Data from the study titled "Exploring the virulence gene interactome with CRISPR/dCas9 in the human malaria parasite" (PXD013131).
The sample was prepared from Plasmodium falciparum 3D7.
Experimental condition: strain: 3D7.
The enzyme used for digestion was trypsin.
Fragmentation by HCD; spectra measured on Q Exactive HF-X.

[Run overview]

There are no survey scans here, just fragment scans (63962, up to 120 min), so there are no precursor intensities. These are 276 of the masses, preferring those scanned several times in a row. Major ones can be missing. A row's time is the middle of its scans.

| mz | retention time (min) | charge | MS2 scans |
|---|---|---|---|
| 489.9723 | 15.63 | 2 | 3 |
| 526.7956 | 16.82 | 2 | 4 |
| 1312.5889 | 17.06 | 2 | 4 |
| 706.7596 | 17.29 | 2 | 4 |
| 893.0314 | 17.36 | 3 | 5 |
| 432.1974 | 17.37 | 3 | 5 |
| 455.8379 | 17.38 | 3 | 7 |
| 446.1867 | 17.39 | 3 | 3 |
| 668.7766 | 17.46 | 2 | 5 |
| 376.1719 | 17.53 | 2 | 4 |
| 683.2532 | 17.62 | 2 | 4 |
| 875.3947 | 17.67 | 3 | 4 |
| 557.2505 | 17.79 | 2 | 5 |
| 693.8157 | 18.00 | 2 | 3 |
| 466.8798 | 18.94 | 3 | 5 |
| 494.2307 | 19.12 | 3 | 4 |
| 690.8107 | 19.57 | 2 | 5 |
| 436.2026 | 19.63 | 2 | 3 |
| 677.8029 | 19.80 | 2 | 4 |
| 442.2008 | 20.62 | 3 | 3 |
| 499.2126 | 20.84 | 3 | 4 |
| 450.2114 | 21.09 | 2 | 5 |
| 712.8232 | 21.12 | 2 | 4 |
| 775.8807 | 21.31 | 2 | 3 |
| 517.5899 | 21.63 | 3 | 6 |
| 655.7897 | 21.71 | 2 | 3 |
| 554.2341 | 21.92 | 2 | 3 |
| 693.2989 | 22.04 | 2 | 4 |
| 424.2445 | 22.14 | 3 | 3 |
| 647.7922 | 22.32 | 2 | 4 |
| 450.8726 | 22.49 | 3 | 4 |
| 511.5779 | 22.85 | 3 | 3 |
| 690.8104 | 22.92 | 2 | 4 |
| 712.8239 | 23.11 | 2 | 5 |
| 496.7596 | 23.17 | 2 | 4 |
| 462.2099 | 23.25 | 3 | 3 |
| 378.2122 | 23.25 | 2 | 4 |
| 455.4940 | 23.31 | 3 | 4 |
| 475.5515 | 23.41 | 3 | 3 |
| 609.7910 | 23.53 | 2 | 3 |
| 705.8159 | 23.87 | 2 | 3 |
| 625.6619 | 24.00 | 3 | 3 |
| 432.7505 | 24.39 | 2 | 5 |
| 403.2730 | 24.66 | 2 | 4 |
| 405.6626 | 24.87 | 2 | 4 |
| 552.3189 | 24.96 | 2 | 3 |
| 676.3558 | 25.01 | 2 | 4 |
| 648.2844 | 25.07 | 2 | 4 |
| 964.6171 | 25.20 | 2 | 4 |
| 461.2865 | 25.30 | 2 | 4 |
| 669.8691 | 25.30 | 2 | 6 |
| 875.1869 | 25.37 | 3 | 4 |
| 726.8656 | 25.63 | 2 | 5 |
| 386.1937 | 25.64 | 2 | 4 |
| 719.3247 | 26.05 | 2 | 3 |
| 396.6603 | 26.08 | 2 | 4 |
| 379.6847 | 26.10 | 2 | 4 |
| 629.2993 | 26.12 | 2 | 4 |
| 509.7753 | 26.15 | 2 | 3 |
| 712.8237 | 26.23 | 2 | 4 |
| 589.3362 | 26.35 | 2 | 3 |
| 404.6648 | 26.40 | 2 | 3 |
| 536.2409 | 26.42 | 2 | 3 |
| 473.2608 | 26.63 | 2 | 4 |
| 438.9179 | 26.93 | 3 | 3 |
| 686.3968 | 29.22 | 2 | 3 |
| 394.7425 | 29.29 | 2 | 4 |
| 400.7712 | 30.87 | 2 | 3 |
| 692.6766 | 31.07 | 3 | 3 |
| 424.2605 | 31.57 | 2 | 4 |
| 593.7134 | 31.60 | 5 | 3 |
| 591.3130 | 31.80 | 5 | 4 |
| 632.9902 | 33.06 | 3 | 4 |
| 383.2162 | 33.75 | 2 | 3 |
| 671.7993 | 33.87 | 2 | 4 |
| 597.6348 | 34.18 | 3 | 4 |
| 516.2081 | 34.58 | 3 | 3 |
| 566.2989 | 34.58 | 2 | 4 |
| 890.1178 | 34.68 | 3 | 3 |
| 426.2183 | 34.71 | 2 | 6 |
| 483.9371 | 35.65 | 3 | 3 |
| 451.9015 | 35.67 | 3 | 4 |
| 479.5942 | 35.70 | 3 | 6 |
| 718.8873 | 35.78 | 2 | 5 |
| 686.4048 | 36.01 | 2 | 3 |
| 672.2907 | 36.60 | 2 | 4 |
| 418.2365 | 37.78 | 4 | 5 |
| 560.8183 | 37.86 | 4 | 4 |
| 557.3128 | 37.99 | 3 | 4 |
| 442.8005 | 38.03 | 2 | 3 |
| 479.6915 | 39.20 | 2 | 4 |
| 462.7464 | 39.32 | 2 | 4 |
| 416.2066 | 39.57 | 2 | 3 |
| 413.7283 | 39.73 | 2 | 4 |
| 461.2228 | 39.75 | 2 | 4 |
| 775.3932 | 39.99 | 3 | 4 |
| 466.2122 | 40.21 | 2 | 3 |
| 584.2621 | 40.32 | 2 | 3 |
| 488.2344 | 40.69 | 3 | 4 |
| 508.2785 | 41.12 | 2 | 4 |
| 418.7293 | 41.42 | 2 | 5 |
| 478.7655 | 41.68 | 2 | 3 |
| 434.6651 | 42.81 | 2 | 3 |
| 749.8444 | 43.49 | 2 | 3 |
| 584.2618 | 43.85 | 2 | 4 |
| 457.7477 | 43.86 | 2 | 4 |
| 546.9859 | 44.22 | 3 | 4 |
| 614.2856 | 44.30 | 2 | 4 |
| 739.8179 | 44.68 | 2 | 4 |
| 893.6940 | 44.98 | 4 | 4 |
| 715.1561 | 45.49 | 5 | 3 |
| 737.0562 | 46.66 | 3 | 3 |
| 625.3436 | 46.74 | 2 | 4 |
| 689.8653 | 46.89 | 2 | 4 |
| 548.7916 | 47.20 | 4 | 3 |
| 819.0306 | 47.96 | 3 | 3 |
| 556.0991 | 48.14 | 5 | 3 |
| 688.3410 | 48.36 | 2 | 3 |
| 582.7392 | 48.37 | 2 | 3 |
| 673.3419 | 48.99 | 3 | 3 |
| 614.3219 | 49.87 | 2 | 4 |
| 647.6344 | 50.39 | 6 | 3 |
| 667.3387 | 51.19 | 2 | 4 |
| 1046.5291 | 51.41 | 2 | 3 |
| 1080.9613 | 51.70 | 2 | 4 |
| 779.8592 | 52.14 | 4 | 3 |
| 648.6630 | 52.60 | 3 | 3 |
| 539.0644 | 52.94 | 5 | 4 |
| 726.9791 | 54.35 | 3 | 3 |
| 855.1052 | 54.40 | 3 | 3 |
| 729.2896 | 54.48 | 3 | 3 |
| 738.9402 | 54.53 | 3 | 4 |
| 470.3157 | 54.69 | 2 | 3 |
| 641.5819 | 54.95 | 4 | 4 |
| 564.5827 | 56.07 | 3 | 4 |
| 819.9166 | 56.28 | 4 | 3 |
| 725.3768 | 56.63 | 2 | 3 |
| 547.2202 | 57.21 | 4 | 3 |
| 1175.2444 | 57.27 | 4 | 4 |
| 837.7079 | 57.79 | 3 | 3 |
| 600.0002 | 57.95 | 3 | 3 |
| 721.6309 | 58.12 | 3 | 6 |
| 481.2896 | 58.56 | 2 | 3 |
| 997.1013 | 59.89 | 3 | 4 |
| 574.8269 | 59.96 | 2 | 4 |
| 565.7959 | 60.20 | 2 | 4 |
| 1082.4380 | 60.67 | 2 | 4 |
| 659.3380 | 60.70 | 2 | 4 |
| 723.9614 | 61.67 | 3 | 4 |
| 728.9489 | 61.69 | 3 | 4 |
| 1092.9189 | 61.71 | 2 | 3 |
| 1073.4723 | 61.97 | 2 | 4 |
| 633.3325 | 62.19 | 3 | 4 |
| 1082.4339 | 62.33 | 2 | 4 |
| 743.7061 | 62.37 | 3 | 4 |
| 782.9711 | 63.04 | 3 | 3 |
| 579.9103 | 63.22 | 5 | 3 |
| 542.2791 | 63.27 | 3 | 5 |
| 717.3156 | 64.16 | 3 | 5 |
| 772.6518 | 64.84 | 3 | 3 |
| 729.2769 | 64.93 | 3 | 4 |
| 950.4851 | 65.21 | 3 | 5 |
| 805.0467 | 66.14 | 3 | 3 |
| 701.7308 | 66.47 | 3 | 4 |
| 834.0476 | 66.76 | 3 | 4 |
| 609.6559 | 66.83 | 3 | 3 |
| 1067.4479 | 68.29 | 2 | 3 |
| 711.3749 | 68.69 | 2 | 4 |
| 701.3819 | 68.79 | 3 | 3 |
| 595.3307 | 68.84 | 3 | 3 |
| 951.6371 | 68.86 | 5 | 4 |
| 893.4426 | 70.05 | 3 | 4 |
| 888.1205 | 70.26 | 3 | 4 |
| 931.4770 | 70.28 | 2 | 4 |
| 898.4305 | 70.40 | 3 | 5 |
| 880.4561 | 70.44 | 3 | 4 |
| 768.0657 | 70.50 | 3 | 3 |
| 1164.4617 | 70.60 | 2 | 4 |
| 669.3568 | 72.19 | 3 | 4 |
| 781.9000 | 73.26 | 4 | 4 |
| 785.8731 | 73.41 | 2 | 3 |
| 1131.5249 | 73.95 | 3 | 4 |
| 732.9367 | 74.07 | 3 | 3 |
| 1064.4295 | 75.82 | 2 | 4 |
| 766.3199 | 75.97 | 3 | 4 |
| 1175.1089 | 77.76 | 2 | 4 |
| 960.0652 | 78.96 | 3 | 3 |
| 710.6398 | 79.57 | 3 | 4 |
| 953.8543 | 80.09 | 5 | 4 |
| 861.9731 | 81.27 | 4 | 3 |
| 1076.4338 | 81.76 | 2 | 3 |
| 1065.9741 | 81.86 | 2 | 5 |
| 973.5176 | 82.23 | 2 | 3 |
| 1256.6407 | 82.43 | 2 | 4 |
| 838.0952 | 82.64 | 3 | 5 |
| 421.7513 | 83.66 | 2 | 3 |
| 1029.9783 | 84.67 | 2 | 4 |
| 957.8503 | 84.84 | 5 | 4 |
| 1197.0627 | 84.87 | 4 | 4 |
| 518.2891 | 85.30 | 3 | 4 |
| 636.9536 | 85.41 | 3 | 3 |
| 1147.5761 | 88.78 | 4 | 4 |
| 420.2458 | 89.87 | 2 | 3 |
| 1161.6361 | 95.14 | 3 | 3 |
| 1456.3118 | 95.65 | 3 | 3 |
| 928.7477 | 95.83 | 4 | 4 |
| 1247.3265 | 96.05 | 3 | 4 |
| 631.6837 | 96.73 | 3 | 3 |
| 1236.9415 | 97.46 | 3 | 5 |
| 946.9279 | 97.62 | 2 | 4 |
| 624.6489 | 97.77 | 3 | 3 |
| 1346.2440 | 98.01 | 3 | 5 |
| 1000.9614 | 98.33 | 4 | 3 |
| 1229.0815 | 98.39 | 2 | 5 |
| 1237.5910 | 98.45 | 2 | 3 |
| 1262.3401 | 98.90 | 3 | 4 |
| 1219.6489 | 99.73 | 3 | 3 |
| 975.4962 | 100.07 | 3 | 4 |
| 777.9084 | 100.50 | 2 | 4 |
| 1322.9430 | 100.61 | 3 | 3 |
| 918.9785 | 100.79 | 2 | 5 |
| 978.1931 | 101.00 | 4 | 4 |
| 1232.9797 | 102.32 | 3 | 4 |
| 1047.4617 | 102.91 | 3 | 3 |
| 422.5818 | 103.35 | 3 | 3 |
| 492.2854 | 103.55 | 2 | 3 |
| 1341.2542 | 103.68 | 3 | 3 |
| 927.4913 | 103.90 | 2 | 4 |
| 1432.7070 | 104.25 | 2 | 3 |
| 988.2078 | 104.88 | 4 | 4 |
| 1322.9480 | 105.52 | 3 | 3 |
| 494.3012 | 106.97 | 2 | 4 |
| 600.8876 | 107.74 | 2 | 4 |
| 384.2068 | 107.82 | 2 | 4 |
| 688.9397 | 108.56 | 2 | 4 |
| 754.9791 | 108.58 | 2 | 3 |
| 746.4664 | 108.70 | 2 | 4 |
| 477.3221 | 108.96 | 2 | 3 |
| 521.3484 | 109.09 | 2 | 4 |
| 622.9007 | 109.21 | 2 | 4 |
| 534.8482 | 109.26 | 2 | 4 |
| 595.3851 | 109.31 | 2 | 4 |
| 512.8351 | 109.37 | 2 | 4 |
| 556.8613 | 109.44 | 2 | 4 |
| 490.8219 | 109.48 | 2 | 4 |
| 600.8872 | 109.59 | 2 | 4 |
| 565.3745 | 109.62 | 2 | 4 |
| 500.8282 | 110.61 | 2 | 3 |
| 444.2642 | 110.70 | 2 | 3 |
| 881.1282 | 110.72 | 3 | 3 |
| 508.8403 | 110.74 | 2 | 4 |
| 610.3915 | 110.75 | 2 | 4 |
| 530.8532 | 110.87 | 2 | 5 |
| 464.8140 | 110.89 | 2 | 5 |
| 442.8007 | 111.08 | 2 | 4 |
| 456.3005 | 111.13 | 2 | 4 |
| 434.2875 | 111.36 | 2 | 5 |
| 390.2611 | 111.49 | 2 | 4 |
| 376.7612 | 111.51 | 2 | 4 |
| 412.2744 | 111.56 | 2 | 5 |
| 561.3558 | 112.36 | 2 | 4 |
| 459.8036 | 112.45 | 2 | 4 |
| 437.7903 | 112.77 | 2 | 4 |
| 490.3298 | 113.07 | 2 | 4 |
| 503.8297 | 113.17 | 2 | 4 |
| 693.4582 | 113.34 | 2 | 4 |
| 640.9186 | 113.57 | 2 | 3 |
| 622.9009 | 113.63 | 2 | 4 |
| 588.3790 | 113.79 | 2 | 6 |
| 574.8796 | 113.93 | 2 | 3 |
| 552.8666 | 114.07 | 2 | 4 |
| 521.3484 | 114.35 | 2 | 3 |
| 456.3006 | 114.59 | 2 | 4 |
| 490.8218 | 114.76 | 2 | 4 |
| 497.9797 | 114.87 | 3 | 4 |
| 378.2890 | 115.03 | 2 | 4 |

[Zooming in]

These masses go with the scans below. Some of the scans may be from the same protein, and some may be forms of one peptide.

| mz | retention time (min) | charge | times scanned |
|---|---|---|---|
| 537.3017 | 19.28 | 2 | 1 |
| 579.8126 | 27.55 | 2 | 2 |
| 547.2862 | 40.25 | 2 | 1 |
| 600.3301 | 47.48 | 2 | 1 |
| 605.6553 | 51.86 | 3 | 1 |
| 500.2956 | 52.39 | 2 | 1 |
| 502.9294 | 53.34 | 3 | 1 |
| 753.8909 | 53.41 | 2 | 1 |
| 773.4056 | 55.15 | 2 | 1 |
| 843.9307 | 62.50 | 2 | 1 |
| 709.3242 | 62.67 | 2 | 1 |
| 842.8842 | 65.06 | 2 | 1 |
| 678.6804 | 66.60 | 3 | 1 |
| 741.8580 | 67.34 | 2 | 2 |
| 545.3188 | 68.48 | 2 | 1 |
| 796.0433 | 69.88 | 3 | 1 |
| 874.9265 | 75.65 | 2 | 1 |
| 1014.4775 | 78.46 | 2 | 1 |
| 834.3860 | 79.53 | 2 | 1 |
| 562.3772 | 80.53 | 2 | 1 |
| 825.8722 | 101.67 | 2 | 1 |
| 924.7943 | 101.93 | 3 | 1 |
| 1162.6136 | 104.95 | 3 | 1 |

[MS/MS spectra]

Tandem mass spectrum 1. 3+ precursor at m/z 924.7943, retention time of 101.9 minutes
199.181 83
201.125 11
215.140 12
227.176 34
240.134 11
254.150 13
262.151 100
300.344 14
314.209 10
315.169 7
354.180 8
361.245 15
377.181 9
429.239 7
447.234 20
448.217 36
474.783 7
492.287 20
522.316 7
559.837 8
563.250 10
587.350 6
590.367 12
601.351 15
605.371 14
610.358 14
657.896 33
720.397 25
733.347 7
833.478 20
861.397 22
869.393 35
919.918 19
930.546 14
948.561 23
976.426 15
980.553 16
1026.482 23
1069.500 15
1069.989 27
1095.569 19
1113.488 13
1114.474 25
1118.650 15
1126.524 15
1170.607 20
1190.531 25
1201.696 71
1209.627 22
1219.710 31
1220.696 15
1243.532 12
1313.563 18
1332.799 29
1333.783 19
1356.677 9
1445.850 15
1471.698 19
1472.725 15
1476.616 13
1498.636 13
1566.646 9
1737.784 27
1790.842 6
Identified fragments: y3 +TIK 361.245, y4 +M 492.287, y5 +I 605.371, y6 +D 720.397, y7 +L 833.478, y8 +F 980.553, y9 +D 1095.569, y10 +N 1209.627, y11 +F 1356.677, y12 +D 1471.698, b2 +II 227.176, b3 +S 314.209, b4 +D 429.239, y5-H2O 587.350, b11-H2O 1069.500, a2 199.181
What it could be:
1. IISDVDKDGSGTIDFNDFLDIMTIK, probability 99%
Source protein: Centrin-1 (PF3D7_0107000.1, Q8I272)

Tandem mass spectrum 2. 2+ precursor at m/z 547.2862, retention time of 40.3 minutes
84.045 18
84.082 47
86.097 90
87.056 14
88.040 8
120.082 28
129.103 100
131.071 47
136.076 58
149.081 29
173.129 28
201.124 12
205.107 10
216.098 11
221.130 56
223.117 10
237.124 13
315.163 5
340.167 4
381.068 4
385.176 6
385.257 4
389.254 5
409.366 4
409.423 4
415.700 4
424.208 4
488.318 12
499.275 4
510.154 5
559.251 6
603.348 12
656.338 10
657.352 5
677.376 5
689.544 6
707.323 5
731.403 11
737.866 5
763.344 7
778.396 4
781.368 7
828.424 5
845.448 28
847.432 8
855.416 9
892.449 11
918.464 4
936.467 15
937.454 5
Identified fragments: y3 +TLR 389.254, y4 +V 488.318, y5 +D 603.348, y6 +Q 731.403, y7 +N 845.448, y7-NH3 828.424, a2 221.130, imm Q-NH3 84.045, imm L/I 86.097, imm N 87.056, imm D 88.040, imm F 120.082
What it could be:
1. TFNQDVTLR, probability 99%
Source protein: Uncharacterized protein (PF3D7_1466800, Q8IKG9)

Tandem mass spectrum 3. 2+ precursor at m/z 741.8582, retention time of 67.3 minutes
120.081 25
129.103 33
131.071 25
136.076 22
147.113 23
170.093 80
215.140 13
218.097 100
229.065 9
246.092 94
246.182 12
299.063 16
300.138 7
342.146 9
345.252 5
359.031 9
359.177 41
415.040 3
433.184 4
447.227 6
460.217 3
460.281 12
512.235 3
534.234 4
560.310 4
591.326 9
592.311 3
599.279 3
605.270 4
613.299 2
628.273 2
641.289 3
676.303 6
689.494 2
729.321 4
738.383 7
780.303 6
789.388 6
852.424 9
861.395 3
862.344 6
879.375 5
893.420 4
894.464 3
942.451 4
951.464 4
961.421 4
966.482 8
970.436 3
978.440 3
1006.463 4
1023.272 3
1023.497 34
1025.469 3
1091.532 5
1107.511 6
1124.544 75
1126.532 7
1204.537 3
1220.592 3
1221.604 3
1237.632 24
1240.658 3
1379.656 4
Identified fragments: y1 +K 147.113, y2 +V 246.182, y3 +V 345.252, y4 +D 460.281, y5 +M 591.326, y6 +F 738.383, y7 +N 852.424, y8 +N 966.482, y9 +G 1023.497, y10 +T 1124.544, y11 +I 1237.632, b2 +NM 246.092, b3 +I 359.177, b4 +T 460.217, y1-H2O 129.103, y9-NH3 1006.463, y10-NH3 1107.511, y11-NH3 1220.592, b2-NH3 229.065, b3-NH3 342.146, a2 218.097, int. IT 215.140, int. GNNF 433.184, imm F 120.081, y11-NH3 iso1 1221.604
What it could be:
1. NMITGNNFMDVVK, probability 99%
Source protein: Merozoite surface protein 9 (MSP9, Q8I5D2)

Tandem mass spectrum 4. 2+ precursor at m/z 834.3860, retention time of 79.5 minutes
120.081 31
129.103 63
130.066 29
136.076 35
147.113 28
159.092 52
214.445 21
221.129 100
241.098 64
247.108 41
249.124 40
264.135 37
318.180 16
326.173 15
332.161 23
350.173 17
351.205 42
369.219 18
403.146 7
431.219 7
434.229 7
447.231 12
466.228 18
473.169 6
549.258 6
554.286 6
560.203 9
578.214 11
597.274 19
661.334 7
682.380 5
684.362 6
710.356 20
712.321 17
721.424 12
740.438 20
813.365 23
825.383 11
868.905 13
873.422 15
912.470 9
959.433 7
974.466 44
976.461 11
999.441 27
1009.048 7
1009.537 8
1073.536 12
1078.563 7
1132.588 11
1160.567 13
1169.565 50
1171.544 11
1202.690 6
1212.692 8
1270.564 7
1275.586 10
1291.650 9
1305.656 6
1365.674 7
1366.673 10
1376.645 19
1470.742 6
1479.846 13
Identified fragments: y1 +K 147.113, y3 +GF 351.205, y4 +D 466.228, y5 +M 597.274, y6 +L 710.356, y7 +Y 873.422, y8 +T 974.466, y9 +V 1073.536, y10 +S 1160.567, y11 +D 1275.586, y12 +T 1376.645, y1-H2O 129.103, b5-NH3 578.214, a2 264.135, precursor-H2O²⁺ 825.383, imm F 120.081, imm Y 136.076
What it could be:
1. QYTDSVTYLMDGFK, probability 99%
Source protein: Merozoite surface protein 9 (MSP9, Q8I5D2)

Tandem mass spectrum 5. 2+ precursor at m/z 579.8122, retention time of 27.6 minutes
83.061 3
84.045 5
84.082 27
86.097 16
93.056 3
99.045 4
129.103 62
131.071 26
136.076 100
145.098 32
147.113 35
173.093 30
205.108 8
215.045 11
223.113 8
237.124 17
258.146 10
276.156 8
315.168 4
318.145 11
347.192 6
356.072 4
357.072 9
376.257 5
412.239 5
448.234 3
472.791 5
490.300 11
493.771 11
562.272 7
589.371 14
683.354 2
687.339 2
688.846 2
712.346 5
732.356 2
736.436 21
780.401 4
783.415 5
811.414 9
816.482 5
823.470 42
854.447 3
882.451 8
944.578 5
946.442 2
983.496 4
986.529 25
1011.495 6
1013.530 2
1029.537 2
Identified fragments: y1 +K 147.113, y3 +TK 376.257, y4 +N 490.300, y5 +V 589.371, y6 +F 736.436, y7 +S 823.470, y7²⁺ 412.239, y8 +Y 986.529, y8²⁺ 493.771, b2 +AT 173.093, y1-H2O 129.103, b3-H2O 318.145, a2 145.098, int. VNT 315.168, imm K-NH3 84.082, imm Y 136.076
What it could be:
1. ATYSFVNTKK, probability 99%
Source protein: Merozoite surface protein 9 (MSP9, Q8I5D2)

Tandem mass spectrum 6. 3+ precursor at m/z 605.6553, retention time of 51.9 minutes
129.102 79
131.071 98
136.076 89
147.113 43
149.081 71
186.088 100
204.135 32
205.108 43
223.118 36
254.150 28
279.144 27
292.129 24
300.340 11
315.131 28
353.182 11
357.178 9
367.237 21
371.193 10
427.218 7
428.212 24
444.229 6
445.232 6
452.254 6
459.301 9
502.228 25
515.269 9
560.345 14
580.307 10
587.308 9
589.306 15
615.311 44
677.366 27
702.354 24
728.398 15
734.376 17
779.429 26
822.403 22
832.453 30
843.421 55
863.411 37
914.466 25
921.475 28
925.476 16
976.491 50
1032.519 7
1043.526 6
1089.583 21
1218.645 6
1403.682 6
Identified fragments: y1 +K 147.113, y6 734.376, y7 +E 863.411, y8 +I 976.491, y9 +I 1089.583, y10 +E 1218.645, y12 +AN 1403.682, y12²⁺ 702.354, b2 +AN 186.088, y1-H2O 129.102, y5-H2O 587.308, b6-NH3 580.307, int. ANE 315.131, int. NEI 357.178, int. LANE 428.212
What it could be:
1. ANLLANEIIEEENSKK, probability 99%
Source protein: Uncharacterized protein (PF3D7_0204200, Q8I665)

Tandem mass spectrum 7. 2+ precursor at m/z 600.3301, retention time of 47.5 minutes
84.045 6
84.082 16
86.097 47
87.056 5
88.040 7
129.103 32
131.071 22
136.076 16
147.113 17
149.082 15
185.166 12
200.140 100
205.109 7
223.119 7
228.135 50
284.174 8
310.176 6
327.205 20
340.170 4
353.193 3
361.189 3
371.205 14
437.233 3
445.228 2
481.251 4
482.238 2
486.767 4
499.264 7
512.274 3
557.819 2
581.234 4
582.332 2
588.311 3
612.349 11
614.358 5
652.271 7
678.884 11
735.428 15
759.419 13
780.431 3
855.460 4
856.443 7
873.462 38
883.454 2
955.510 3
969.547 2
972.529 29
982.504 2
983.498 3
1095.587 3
Identified fragments: y1 +K 147.113, y2 +H 284.174, y3 +S 371.205, y4 +Q 499.264, y5 +L 612.349, y6 +F 759.419, y7 +N 873.462, y7²⁺ 437.233, y8 +V 972.529, y8²⁺ 486.767, b2 +NL 228.135, b3 +V 327.205, b5 +NF 588.311, y1-H2O 129.103, y3-H2O 353.193, y4-H2O 481.251, y4-NH3 482.238, y8-NH3 955.510, b3-NH3 310.176, a1 87.056, a2 200.140, int. VNF 361.189, imm Q-NH3 84.045, imm K-NH3 84.082, imm L/I 86.097
What it could be:
1. NLVNFLQSHK, probability 99%
Source protein: Merozoite surface protein 9 (MSP9, Q8I5D2)

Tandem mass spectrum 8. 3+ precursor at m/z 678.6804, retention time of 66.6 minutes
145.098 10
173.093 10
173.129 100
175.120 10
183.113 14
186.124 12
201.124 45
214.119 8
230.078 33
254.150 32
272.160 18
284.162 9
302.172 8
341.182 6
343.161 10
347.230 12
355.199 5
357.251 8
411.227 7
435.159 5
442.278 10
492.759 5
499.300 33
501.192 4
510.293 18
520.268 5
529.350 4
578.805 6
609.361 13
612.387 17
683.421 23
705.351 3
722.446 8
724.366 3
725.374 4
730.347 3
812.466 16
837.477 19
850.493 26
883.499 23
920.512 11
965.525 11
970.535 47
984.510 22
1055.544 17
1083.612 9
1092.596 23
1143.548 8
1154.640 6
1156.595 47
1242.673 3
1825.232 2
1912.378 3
Identified fragments: y1 +R 175.120, y4 +IQL 529.350, y7 +PSH 850.493, y8 +D 965.525, y12²⁺ 725.374, b2 +DN 230.078, b3 +L 343.161
What it could be:
1. DNLIEENQIDPSHIQLR, probability 90%
Source protein: Nuclear protein localization protein 4, putative (PF3D7_0507700, Q8I426)
Likely interfering peptide: TVTAM[+15.9949]DIVYSLK (2+, m/z 678.86): b2 201.124, b3 302.172, y3 347.230, y4 510.293, y5 609.361, y6 722.446, y7 837.477, y8 984.510, y9 1055.544, y10 1156.595

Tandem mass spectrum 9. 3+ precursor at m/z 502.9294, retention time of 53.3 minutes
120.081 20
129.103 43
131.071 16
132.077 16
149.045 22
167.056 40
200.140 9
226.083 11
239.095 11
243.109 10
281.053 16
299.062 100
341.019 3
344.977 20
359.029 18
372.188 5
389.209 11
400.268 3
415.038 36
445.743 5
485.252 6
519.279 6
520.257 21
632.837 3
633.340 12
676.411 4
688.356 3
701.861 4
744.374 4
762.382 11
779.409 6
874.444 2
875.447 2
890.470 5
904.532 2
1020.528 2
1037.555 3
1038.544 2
Identified fragments: y4 520.257, y5 +L 633.340, y6 +E 762.382, y7 +K 890.470, y7²⁺ 445.743, y8 +F 1037.555, y8²⁺ 519.279, y10²⁺ +NL 632.837, b2 +NQ 243.109, b7 874.444, y1-H2O 129.103, y3-NH3 372.188, y6-H2O 744.374, y8-NH3 1020.528, y11-NH3²⁺ 688.356, b2-NH3 226.083, imm F 120.081, b7 iso1 875.447
What it could be:
1. NQNLFKELMNQK, probability 99%
Source protein: Merozoite surface protein 9 (MSP9, Q8I5D2)

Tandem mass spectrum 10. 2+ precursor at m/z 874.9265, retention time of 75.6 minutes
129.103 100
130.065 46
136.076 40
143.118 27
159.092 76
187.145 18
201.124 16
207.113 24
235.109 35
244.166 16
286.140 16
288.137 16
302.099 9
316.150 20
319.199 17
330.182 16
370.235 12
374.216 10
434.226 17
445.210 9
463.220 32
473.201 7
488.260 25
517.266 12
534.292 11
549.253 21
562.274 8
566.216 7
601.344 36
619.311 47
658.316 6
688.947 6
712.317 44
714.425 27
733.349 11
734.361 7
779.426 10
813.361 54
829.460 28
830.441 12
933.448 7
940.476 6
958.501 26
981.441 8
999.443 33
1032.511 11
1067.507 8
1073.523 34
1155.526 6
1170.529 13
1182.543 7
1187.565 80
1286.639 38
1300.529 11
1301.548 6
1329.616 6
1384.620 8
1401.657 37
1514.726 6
Identified fragments: y3 +QAR 374.216, y4 +N 488.260, y5 +L 601.344, y6 +I 714.425, y7 +D 829.460, y8 +E 958.501, y9 +D 1073.523, y10 +N 1187.565, y11 +V 1286.639, y12 +D 1401.657, y13 +L 1514.726, b2 +FS 235.109, b4 +LD 463.220, y8-H2O 940.476, y10-NH3 1170.529, y12-NH3 1384.620, b3-H2O 330.182, b4-H2O 445.210, b6-H2O 658.316, a2 207.113, int. SLD 316.150
What it could be:
1. FSLDVNDEDILNQAR, probability 99%
Source protein: Uncharacterized protein (PF3D7_1466800, Q8IKG9)

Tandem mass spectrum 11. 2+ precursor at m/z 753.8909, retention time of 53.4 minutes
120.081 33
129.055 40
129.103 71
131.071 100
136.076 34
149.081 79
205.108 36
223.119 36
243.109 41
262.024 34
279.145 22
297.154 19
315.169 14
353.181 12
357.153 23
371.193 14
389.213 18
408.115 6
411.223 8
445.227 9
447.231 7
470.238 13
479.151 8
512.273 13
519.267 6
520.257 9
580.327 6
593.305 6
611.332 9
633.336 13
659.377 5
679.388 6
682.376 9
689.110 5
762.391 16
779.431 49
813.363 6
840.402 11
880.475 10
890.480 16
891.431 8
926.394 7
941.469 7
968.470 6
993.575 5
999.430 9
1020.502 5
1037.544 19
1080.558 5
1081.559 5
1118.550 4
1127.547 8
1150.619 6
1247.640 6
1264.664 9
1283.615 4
The same neutral mass as scan 9, in a different charge state and at about the same time. Shared peaks include scan 9's b2, y4, y5, y6, y7, y8 and y8²⁺.
Identified fragments: y3 +NQK 389.213, y4 +M 520.257, y5 +L 633.336, y6 +E 762.391, y7 +K 890.480, y8 +F 1037.544, y8²⁺ 519.267, y9 +L 1150.619, y10 +N 1264.664, b2 +NQ 243.109, b3 +N 357.153, b4 +L 470.238, b9 1118.550, y1-H2O 129.103, y8-NH3 1020.502, y10-NH3 1247.640, imm F 120.081
What it could be:
1. NQNLFKELMNQK, probability 99%
Source protein: Merozoite surface protein 9 (MSP9, Q8I5D2)

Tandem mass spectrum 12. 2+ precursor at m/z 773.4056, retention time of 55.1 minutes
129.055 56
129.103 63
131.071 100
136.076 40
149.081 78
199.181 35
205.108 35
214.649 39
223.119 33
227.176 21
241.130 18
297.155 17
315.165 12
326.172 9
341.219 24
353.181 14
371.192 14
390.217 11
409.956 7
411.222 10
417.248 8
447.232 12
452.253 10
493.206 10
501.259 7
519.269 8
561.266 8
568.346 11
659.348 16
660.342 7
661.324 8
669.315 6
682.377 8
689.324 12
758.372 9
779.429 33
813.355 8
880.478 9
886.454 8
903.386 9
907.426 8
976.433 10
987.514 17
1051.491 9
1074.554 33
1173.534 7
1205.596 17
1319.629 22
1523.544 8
Identified fragments: y3 +IER 417.248, y6 +NGA 659.348, y9 +TNI 987.514, y10 +S 1074.554, y11 +M 1205.596, y12 +N 1319.629, b2 +II 227.176, b3 +N 341.219, b6 +MST 660.342, a2 199.181, int. GAIE 371.192
What it could be:
1. IINMSTNINGAIER, probability 99%
Source protein: Asparagine-rich protein (PF3D7_0410800, Q9U0I0)

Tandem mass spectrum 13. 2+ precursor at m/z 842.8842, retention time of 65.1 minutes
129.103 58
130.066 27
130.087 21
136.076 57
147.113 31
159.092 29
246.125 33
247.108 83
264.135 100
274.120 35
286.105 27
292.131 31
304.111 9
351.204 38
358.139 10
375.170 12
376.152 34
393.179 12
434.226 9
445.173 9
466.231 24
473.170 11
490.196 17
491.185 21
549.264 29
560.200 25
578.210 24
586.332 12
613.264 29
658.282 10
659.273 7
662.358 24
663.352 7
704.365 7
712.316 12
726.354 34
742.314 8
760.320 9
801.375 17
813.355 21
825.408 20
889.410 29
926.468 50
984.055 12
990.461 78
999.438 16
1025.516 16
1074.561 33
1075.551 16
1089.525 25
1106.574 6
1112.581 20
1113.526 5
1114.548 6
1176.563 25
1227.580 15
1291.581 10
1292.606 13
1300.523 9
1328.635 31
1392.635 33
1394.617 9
Identified fragments: y1 +K 147.113, y3 +GF 351.204, y4 +D 466.231, y5 +M[+15.9949] 613.264, y6 +L 726.354, y7 +Y 889.410, y8 +T 990.461, y9 +V 1089.525, y10 +S 1176.563, y11 +D 1291.581, y12 +T 1392.635, b2 +QY 292.131, b3 +T 393.179, y1-H2O 129.103, y1-NH3 130.087, y8-CH4SO 926.468, y12-CH4SO 1328.635, b2-H2O 274.120, b3-H2O 375.170, b3-NH3 376.152, b4-H2O 490.196, b4-NH3 491.185, b5-NH3 578.210, a2 264.135, imm Y 136.076
What it could be:
1. QYTDSVTYLM[+15.9949]DGFK as its M+1 isotope, probability 99%
Source protein: Merozoite surface protein 9 (MSP9, Q8I5D2)

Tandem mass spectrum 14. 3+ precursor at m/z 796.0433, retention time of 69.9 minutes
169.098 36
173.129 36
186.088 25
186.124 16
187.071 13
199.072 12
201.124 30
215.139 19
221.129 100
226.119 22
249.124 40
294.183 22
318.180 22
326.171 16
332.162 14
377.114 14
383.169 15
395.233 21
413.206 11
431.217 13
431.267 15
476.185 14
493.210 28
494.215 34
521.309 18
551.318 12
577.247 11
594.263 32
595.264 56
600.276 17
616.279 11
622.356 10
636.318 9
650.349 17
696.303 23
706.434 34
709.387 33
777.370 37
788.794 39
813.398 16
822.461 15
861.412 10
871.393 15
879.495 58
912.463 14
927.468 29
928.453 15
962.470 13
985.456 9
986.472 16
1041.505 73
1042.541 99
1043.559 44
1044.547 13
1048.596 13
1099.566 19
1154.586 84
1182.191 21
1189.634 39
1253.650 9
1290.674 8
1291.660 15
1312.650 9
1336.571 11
Identified fragments: y2 +FK 294.183, y4 +NL 521.309, y5 +E 650.349, y7 +NY 927.468, y8 +N 1041.505, y9 +L 1154.586, y10 +V 1253.650, b5 600.276, b8 +GVD 871.393, b11²⁺ +M[+15.9949]NV 616.279
What it could be:
1. NDKNQGVDM[+15.9949]NVLNNYENLFK as its M+1 isotope, probability 90%
Source protein: Merozoite surface protein 9 (MSP9, Q8I5D2)

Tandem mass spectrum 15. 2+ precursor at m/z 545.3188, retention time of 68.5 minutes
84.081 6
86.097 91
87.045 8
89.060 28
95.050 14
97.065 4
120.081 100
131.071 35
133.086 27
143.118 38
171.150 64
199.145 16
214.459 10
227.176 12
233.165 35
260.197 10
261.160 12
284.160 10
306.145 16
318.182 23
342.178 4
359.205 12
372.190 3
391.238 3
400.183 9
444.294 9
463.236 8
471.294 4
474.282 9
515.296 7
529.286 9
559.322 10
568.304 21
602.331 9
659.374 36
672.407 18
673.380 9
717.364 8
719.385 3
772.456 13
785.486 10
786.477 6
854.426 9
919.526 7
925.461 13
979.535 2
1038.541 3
Identified fragments: y2 +LK 260.197, y6 659.374, y7 +I 772.456, y8 +F 919.526, b3 +GIF 318.182, a2 143.118, int. IGND 400.183, imm K-NH3 84.081, imm L/I 86.097, imm F 120.081
What it could be:
1. GIFIIGNDLK, probability 90%
Source protein: Inositol-3-phosphate synthase 1 (INO1, Q8I3Y8)

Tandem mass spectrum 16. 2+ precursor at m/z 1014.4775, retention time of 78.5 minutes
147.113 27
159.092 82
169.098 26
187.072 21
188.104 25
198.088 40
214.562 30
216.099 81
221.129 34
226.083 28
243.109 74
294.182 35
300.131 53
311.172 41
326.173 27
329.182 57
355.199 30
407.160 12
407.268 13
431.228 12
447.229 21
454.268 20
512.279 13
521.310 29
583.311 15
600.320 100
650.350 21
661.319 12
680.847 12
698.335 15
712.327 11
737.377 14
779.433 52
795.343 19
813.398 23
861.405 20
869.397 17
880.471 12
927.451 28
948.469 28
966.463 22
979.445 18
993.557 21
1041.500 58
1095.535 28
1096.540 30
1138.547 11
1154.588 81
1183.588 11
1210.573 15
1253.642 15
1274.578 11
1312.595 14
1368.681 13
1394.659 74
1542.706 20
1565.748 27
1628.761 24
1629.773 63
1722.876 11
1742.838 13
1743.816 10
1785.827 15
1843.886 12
Identified fragments: y1 +K 147.113, y2 +F 294.182, y3 +L 407.268, y4 +N 521.310, y5 +E 650.350, y7 +NY 927.451, y8 +N 1041.500, y9 +L 1154.588, y10 +V 1253.642, y13 +DM[+15.9949]N 1629.773, b2 +NQ 243.109, b3 +G 300.131, b2-NH3 226.083, int. NYE 407.160
What it could be:
1. NQGVDM[+15.9949]NVLNNYENLFK, probability 99%
Source protein: Merozoite surface protein 9 (MSP9, Q8I5D2)

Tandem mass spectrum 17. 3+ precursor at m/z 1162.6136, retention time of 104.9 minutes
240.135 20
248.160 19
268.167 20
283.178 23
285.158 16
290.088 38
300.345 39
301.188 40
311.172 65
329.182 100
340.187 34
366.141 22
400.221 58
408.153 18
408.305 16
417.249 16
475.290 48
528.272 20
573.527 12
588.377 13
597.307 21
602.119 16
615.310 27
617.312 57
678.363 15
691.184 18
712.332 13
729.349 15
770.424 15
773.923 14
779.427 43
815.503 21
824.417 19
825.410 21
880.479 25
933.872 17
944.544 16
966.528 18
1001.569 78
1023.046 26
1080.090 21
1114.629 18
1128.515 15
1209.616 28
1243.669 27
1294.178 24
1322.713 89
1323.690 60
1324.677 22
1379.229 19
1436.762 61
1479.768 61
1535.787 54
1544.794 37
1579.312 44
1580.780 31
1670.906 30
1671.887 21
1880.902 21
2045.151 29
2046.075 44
Identified fragments: y2 +TK 248.160, y4 +NI 475.290, y5 +L 588.377, y7 +NL 815.503, y8 +E 944.544, y9 +G 1001.569, y10 +I 1114.629, y11 +E 1243.669, y15 1670.906, y18²⁺ +NFL 1023.046, y23²⁺ 1294.178, y24²⁺ +G 1322.713, y25²⁺ +L 1379.229, y28²⁺ +SGG 1479.768, y30²⁺ +AQ 1579.312, b3 +NTL 329.182, b4 +A 400.221, b5 +Q 528.272, b6 +S 615.310, b8 +GG 729.349, y14-NH3²⁺ 770.424, b3-H2O 311.172, b6-H2O 597.307, b8-NH3 712.332, b9-H2O 824.417, b9-NH3 825.410, a3 301.188, int. GGLG 285.158
What it could be:
1. NTLAQSGGLGSNDLINFLNQGKEIGENLLNITK, probability 99%
Source protein: Merozoite surface protein 9 (MSP9, Q8I5D2)

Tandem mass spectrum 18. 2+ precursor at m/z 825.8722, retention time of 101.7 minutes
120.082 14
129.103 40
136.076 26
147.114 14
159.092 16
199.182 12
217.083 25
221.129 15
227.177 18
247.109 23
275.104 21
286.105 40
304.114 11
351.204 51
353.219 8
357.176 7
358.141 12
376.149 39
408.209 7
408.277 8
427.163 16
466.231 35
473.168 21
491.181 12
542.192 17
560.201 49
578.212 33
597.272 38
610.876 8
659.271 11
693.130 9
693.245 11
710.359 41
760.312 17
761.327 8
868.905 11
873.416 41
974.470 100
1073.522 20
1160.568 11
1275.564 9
Compared with scan 4, this peptide measures about 17.03 Da lighter. Shared peaks include that scan's y1, y3, y4, y5, y6, y7, y8 and y10.
Identified fragments: y1 +K 147.114, y3 +GF 351.204, y4 +D 466.231, y5 +M 597.272, y6 +L 710.359, y7 +Y 873.416, y8 +T 974.470, y10 +SV 1160.568, b2 +[-17.0265]-QY 275.104, b3 +T 376.149, b4 +D 491.181, b5 +S 578.212, y1-H2O 129.103, b3-H2O 358.141, b4-H2O 473.168, b5-H2O 560.201, b6-H2O 659.271, b7-H2O 760.312, a2 247.109, int. TD 217.083, int. TDS-H2O 286.105, int. TDS 304.114, imm F 120.082, imm Y 136.076
What it could be:
1. [-17.0265]-QYTDSVTYLMDGFK, probability 99%
Source protein: Merozoite surface protein 9 (MSP9, Q8I5D2)

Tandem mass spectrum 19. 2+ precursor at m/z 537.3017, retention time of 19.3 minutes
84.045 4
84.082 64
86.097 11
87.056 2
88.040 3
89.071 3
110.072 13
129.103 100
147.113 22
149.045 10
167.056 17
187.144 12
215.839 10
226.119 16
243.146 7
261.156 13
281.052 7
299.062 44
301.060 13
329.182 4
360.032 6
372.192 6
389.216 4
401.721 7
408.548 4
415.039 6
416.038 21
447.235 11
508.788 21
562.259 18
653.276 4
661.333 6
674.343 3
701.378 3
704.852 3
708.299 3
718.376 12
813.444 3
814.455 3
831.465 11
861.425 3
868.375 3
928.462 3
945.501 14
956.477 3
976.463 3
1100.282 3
Identified fragments: y1 +K 147.113, y2 +N 261.156, y3 +Q 389.216, y6 +ESI 718.376, y7 +I 831.465, y8 +N 945.501, b2 +KN 243.146, b7 813.444, y1-H2O 129.103, y3-NH3 372.192, b2-NH3 226.119, int. SIQ 329.182, imm E-H2O 84.045, imm K-NH3 84.082, imm L/I 86.097, imm N 87.056
What it could be:
1. KNIESIQNK, probability 99%
Source protein: Merozoite surface protein 9 (MSP9, Q8I5D2)

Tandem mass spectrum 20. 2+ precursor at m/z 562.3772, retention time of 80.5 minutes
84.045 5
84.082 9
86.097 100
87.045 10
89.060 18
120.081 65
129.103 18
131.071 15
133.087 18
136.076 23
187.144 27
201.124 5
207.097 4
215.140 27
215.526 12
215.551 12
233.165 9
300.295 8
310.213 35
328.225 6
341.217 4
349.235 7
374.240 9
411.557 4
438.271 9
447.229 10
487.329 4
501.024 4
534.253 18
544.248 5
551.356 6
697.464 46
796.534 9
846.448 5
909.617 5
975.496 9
Identified fragments: y3 +NIK 374.240, y4 +L 487.329, y6 +PL 697.464, y6²⁺ 349.235, y7 +V 796.534, y8 +I 909.617, b2 +LT 215.140, b3 +I 328.225, y1-H2O 129.103, b3-H2O 310.213, a2 187.144, int. LLN 341.217, int. PLLN 438.271, int. PLLNI 551.356, imm K-NH3 84.082, imm L/I 86.097
What it could be:
1. LTIVPLLNIK, probability 99%
Source protein: Structural maintenance of chromosomes protein 3 homolog (PFD0685c, Q8I1U7)

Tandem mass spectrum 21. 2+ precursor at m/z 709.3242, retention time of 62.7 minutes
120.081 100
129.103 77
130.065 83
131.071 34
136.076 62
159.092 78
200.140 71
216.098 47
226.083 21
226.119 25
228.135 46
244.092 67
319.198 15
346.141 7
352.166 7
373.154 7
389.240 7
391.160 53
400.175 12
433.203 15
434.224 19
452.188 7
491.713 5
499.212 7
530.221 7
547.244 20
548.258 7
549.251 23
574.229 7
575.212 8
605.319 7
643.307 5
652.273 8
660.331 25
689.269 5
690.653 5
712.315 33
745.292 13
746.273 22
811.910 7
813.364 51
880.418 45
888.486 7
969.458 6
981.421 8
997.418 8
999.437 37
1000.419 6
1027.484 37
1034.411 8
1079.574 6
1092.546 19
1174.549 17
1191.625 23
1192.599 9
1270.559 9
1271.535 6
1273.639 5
Identified fragments: y4 433.203, y5 +N 547.244, y6 +L 660.331, y8 +GY 880.418, y9 +F 1027.484, y10 +F 1174.549, b2 +NE 244.092, b3 +F 391.160, b11 1271.535, y1-H2O 129.103, y5-NH3 530.221, y6-NH3 643.307, b2-H2O 226.083, b3-H2O 373.154, a2 216.098, int. FFG 352.166, imm F 120.081, imm Y 136.076
What it could be:
1. NEFFGYLNGDNK, probability 99%
Source protein: Uncharacterized protein (PF3D7_0204200, Q8I665)

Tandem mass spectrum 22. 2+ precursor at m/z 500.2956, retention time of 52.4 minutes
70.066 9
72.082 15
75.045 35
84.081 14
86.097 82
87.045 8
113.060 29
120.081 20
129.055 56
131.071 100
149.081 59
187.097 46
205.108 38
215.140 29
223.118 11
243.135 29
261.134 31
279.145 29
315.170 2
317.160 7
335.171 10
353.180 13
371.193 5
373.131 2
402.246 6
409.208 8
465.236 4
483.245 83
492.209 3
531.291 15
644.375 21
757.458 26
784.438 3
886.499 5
Identified fragments: y3 +QVR 402.246, y4 +E 531.291, y5 +L 644.375, y6 +I 757.458, y7 +E 886.499, b2 +LE 243.135, a2 215.140, int. LEQ-H2O 353.180, int. LEQ 371.193, imm V 72.082, imm L/I 86.097
What it could be:
1. LEILEQVR, probability 99%
Source protein: Inositol-3-phosphate synthase 1 (INO1, Q8I3Y8)

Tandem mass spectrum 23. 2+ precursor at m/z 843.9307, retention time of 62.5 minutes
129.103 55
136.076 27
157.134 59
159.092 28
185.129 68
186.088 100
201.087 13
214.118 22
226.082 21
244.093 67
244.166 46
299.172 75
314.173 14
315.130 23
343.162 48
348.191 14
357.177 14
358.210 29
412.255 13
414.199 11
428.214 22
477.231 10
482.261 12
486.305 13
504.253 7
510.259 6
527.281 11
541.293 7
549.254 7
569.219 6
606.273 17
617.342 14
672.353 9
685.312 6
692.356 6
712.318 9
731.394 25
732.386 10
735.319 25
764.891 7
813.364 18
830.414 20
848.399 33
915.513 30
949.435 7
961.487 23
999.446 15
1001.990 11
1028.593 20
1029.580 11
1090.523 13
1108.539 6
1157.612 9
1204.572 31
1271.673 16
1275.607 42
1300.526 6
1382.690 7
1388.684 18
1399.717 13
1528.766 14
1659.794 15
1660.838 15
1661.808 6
Compared with scan 6, the neutral mass is about 128.10 Da lighter. The peaks in common include that scan's b2. Moved by the same mass: scan 6's y6 to 606.273 (y5 here), y7 to 735.319 (y6 here), y8 to 848.399 (y7 here), y9 to 961.487 (y8 here), y12 to 1275.607 (y11 here).
Identified fragments: y3 +NSK 348.191, y4 +E 477.231, y5 +E 606.273, y6 +E 735.319, y7 +I 848.399, y8 +I 961.487, y9 +E 1090.523, y10 +N 1204.572, y11 +A 1275.607, y12 +L 1388.684, b2 +AN 186.088, b3 +L 299.172, b4 +L 412.255, y1-H2O 129.103, int. ANE 315.130, int. NEI 357.177
What it could be:
1. ANLLANEIIEEENSK, probability 99%
Source protein: Uncharacterized protein (PF3D7_0204200, Q8I665)
Likely interfering peptide: LAENVNEVMEQNELALNMKNPK (3+, m/z 843.42): b2 185.129, y2 244.166, b3 314.173, y3 358.210, b4 428.214, y4 486.305, b5 527.281, y5 617.342, y8 915.513, y9 1028.593, y11 1271.673

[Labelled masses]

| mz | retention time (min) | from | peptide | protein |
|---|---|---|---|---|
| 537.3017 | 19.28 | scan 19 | KNIESIQNK | MSP9 |
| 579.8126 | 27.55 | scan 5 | ATYSFVNTKK | MSP9 |
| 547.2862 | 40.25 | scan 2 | TFNQDVTLR | Uncharacterized protein (Q8IKG9) |
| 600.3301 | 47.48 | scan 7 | NLVNFLQSHK | MSP9 |
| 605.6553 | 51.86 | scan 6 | ANLLANEIIEEENSKK | Uncharacterized protein (Q8I665) |
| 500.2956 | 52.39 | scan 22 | LEILEQVR | INO1 |
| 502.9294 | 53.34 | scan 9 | NQNLFKELMNQK | MSP9 |
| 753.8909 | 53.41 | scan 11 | NQNLFKELMNQK | MSP9 |
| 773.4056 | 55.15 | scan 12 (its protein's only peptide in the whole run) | IINMSTNINGAIER | Asparagine-rich protein (Q9U0I0) (rests on one peptide) |
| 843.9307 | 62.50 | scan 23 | ANLLANEIIEEENSK | Uncharacterized protein (Q8I665) |
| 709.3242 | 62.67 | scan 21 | NEFFGYLNGDNK | Uncharacterized protein (Q8I665) |
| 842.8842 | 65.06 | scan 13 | QYTDSVTYLM[+15.9949]DGFK as its M+1 isotope | MSP9 |
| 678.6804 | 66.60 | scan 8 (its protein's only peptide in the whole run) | DNLIEENQIDPSHIQLR | Nuclear protein localization protein 4, putative (Q8I426) (rests on one peptide) |
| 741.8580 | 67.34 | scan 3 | NMITGNNFMDVVK | MSP9 |
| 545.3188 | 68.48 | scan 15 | GIFIIGNDLK | INO1 |
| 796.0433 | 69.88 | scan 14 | NDKNQGVDM[+15.9949]NVLNNYENLFK as its M+1 isotope | MSP9 |
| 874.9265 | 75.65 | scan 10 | FSLDVNDEDILNQAR | Uncharacterized protein (Q8IKG9) |
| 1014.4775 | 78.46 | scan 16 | NQGVDM[+15.9949]NVLNNYENLFK | MSP9 |
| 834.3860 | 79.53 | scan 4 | QYTDSVTYLMDGFK | MSP9 |
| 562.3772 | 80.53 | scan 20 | LTIVPLLNIK | PFD0685c |
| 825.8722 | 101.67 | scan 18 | [-17.0265]-QYTDSVTYLMDGFK | MSP9 |
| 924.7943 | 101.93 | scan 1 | IISDVDKDGSGTIDFNDFLDIMTIK | Centrin-1 (Q8I272) |
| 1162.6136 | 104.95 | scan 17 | NTLAQSGGLGSNDLINFLNQGKEIGENLLNITK | MSP9 |

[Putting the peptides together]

- Scans 2 and 10: 2 peptides of Uncharacterized protein (PF3D7_1466800, Q8IKG9). These scans cover residues 30-38 and 790-804 of its 902 residues.
- Scans 3, 4, 5, 7, 9, 11, 13, 14, 16, 17, 18 and 19: 9 peptides of Merozoite surface protein 9 (MSP9, Q8I5D2). These scans cover residues 26-45, 84-97, 116-125, 133-141, 175-196 and 299-344 of its 743 residues.
- Scans 6, 21 and 23: 3 peptides of Uncharacterized protein (PF3D7_0204200, Q8I665). These scans cover residues 35-46 and 255-270 of its 276 residues.
- Scans 15 and 22: 2 peptides of Inositol-3-phosphate synthase 1 (INO1, Q8I3Y8). These scans cover residues 224-231 and 320-329 of its 604 residues.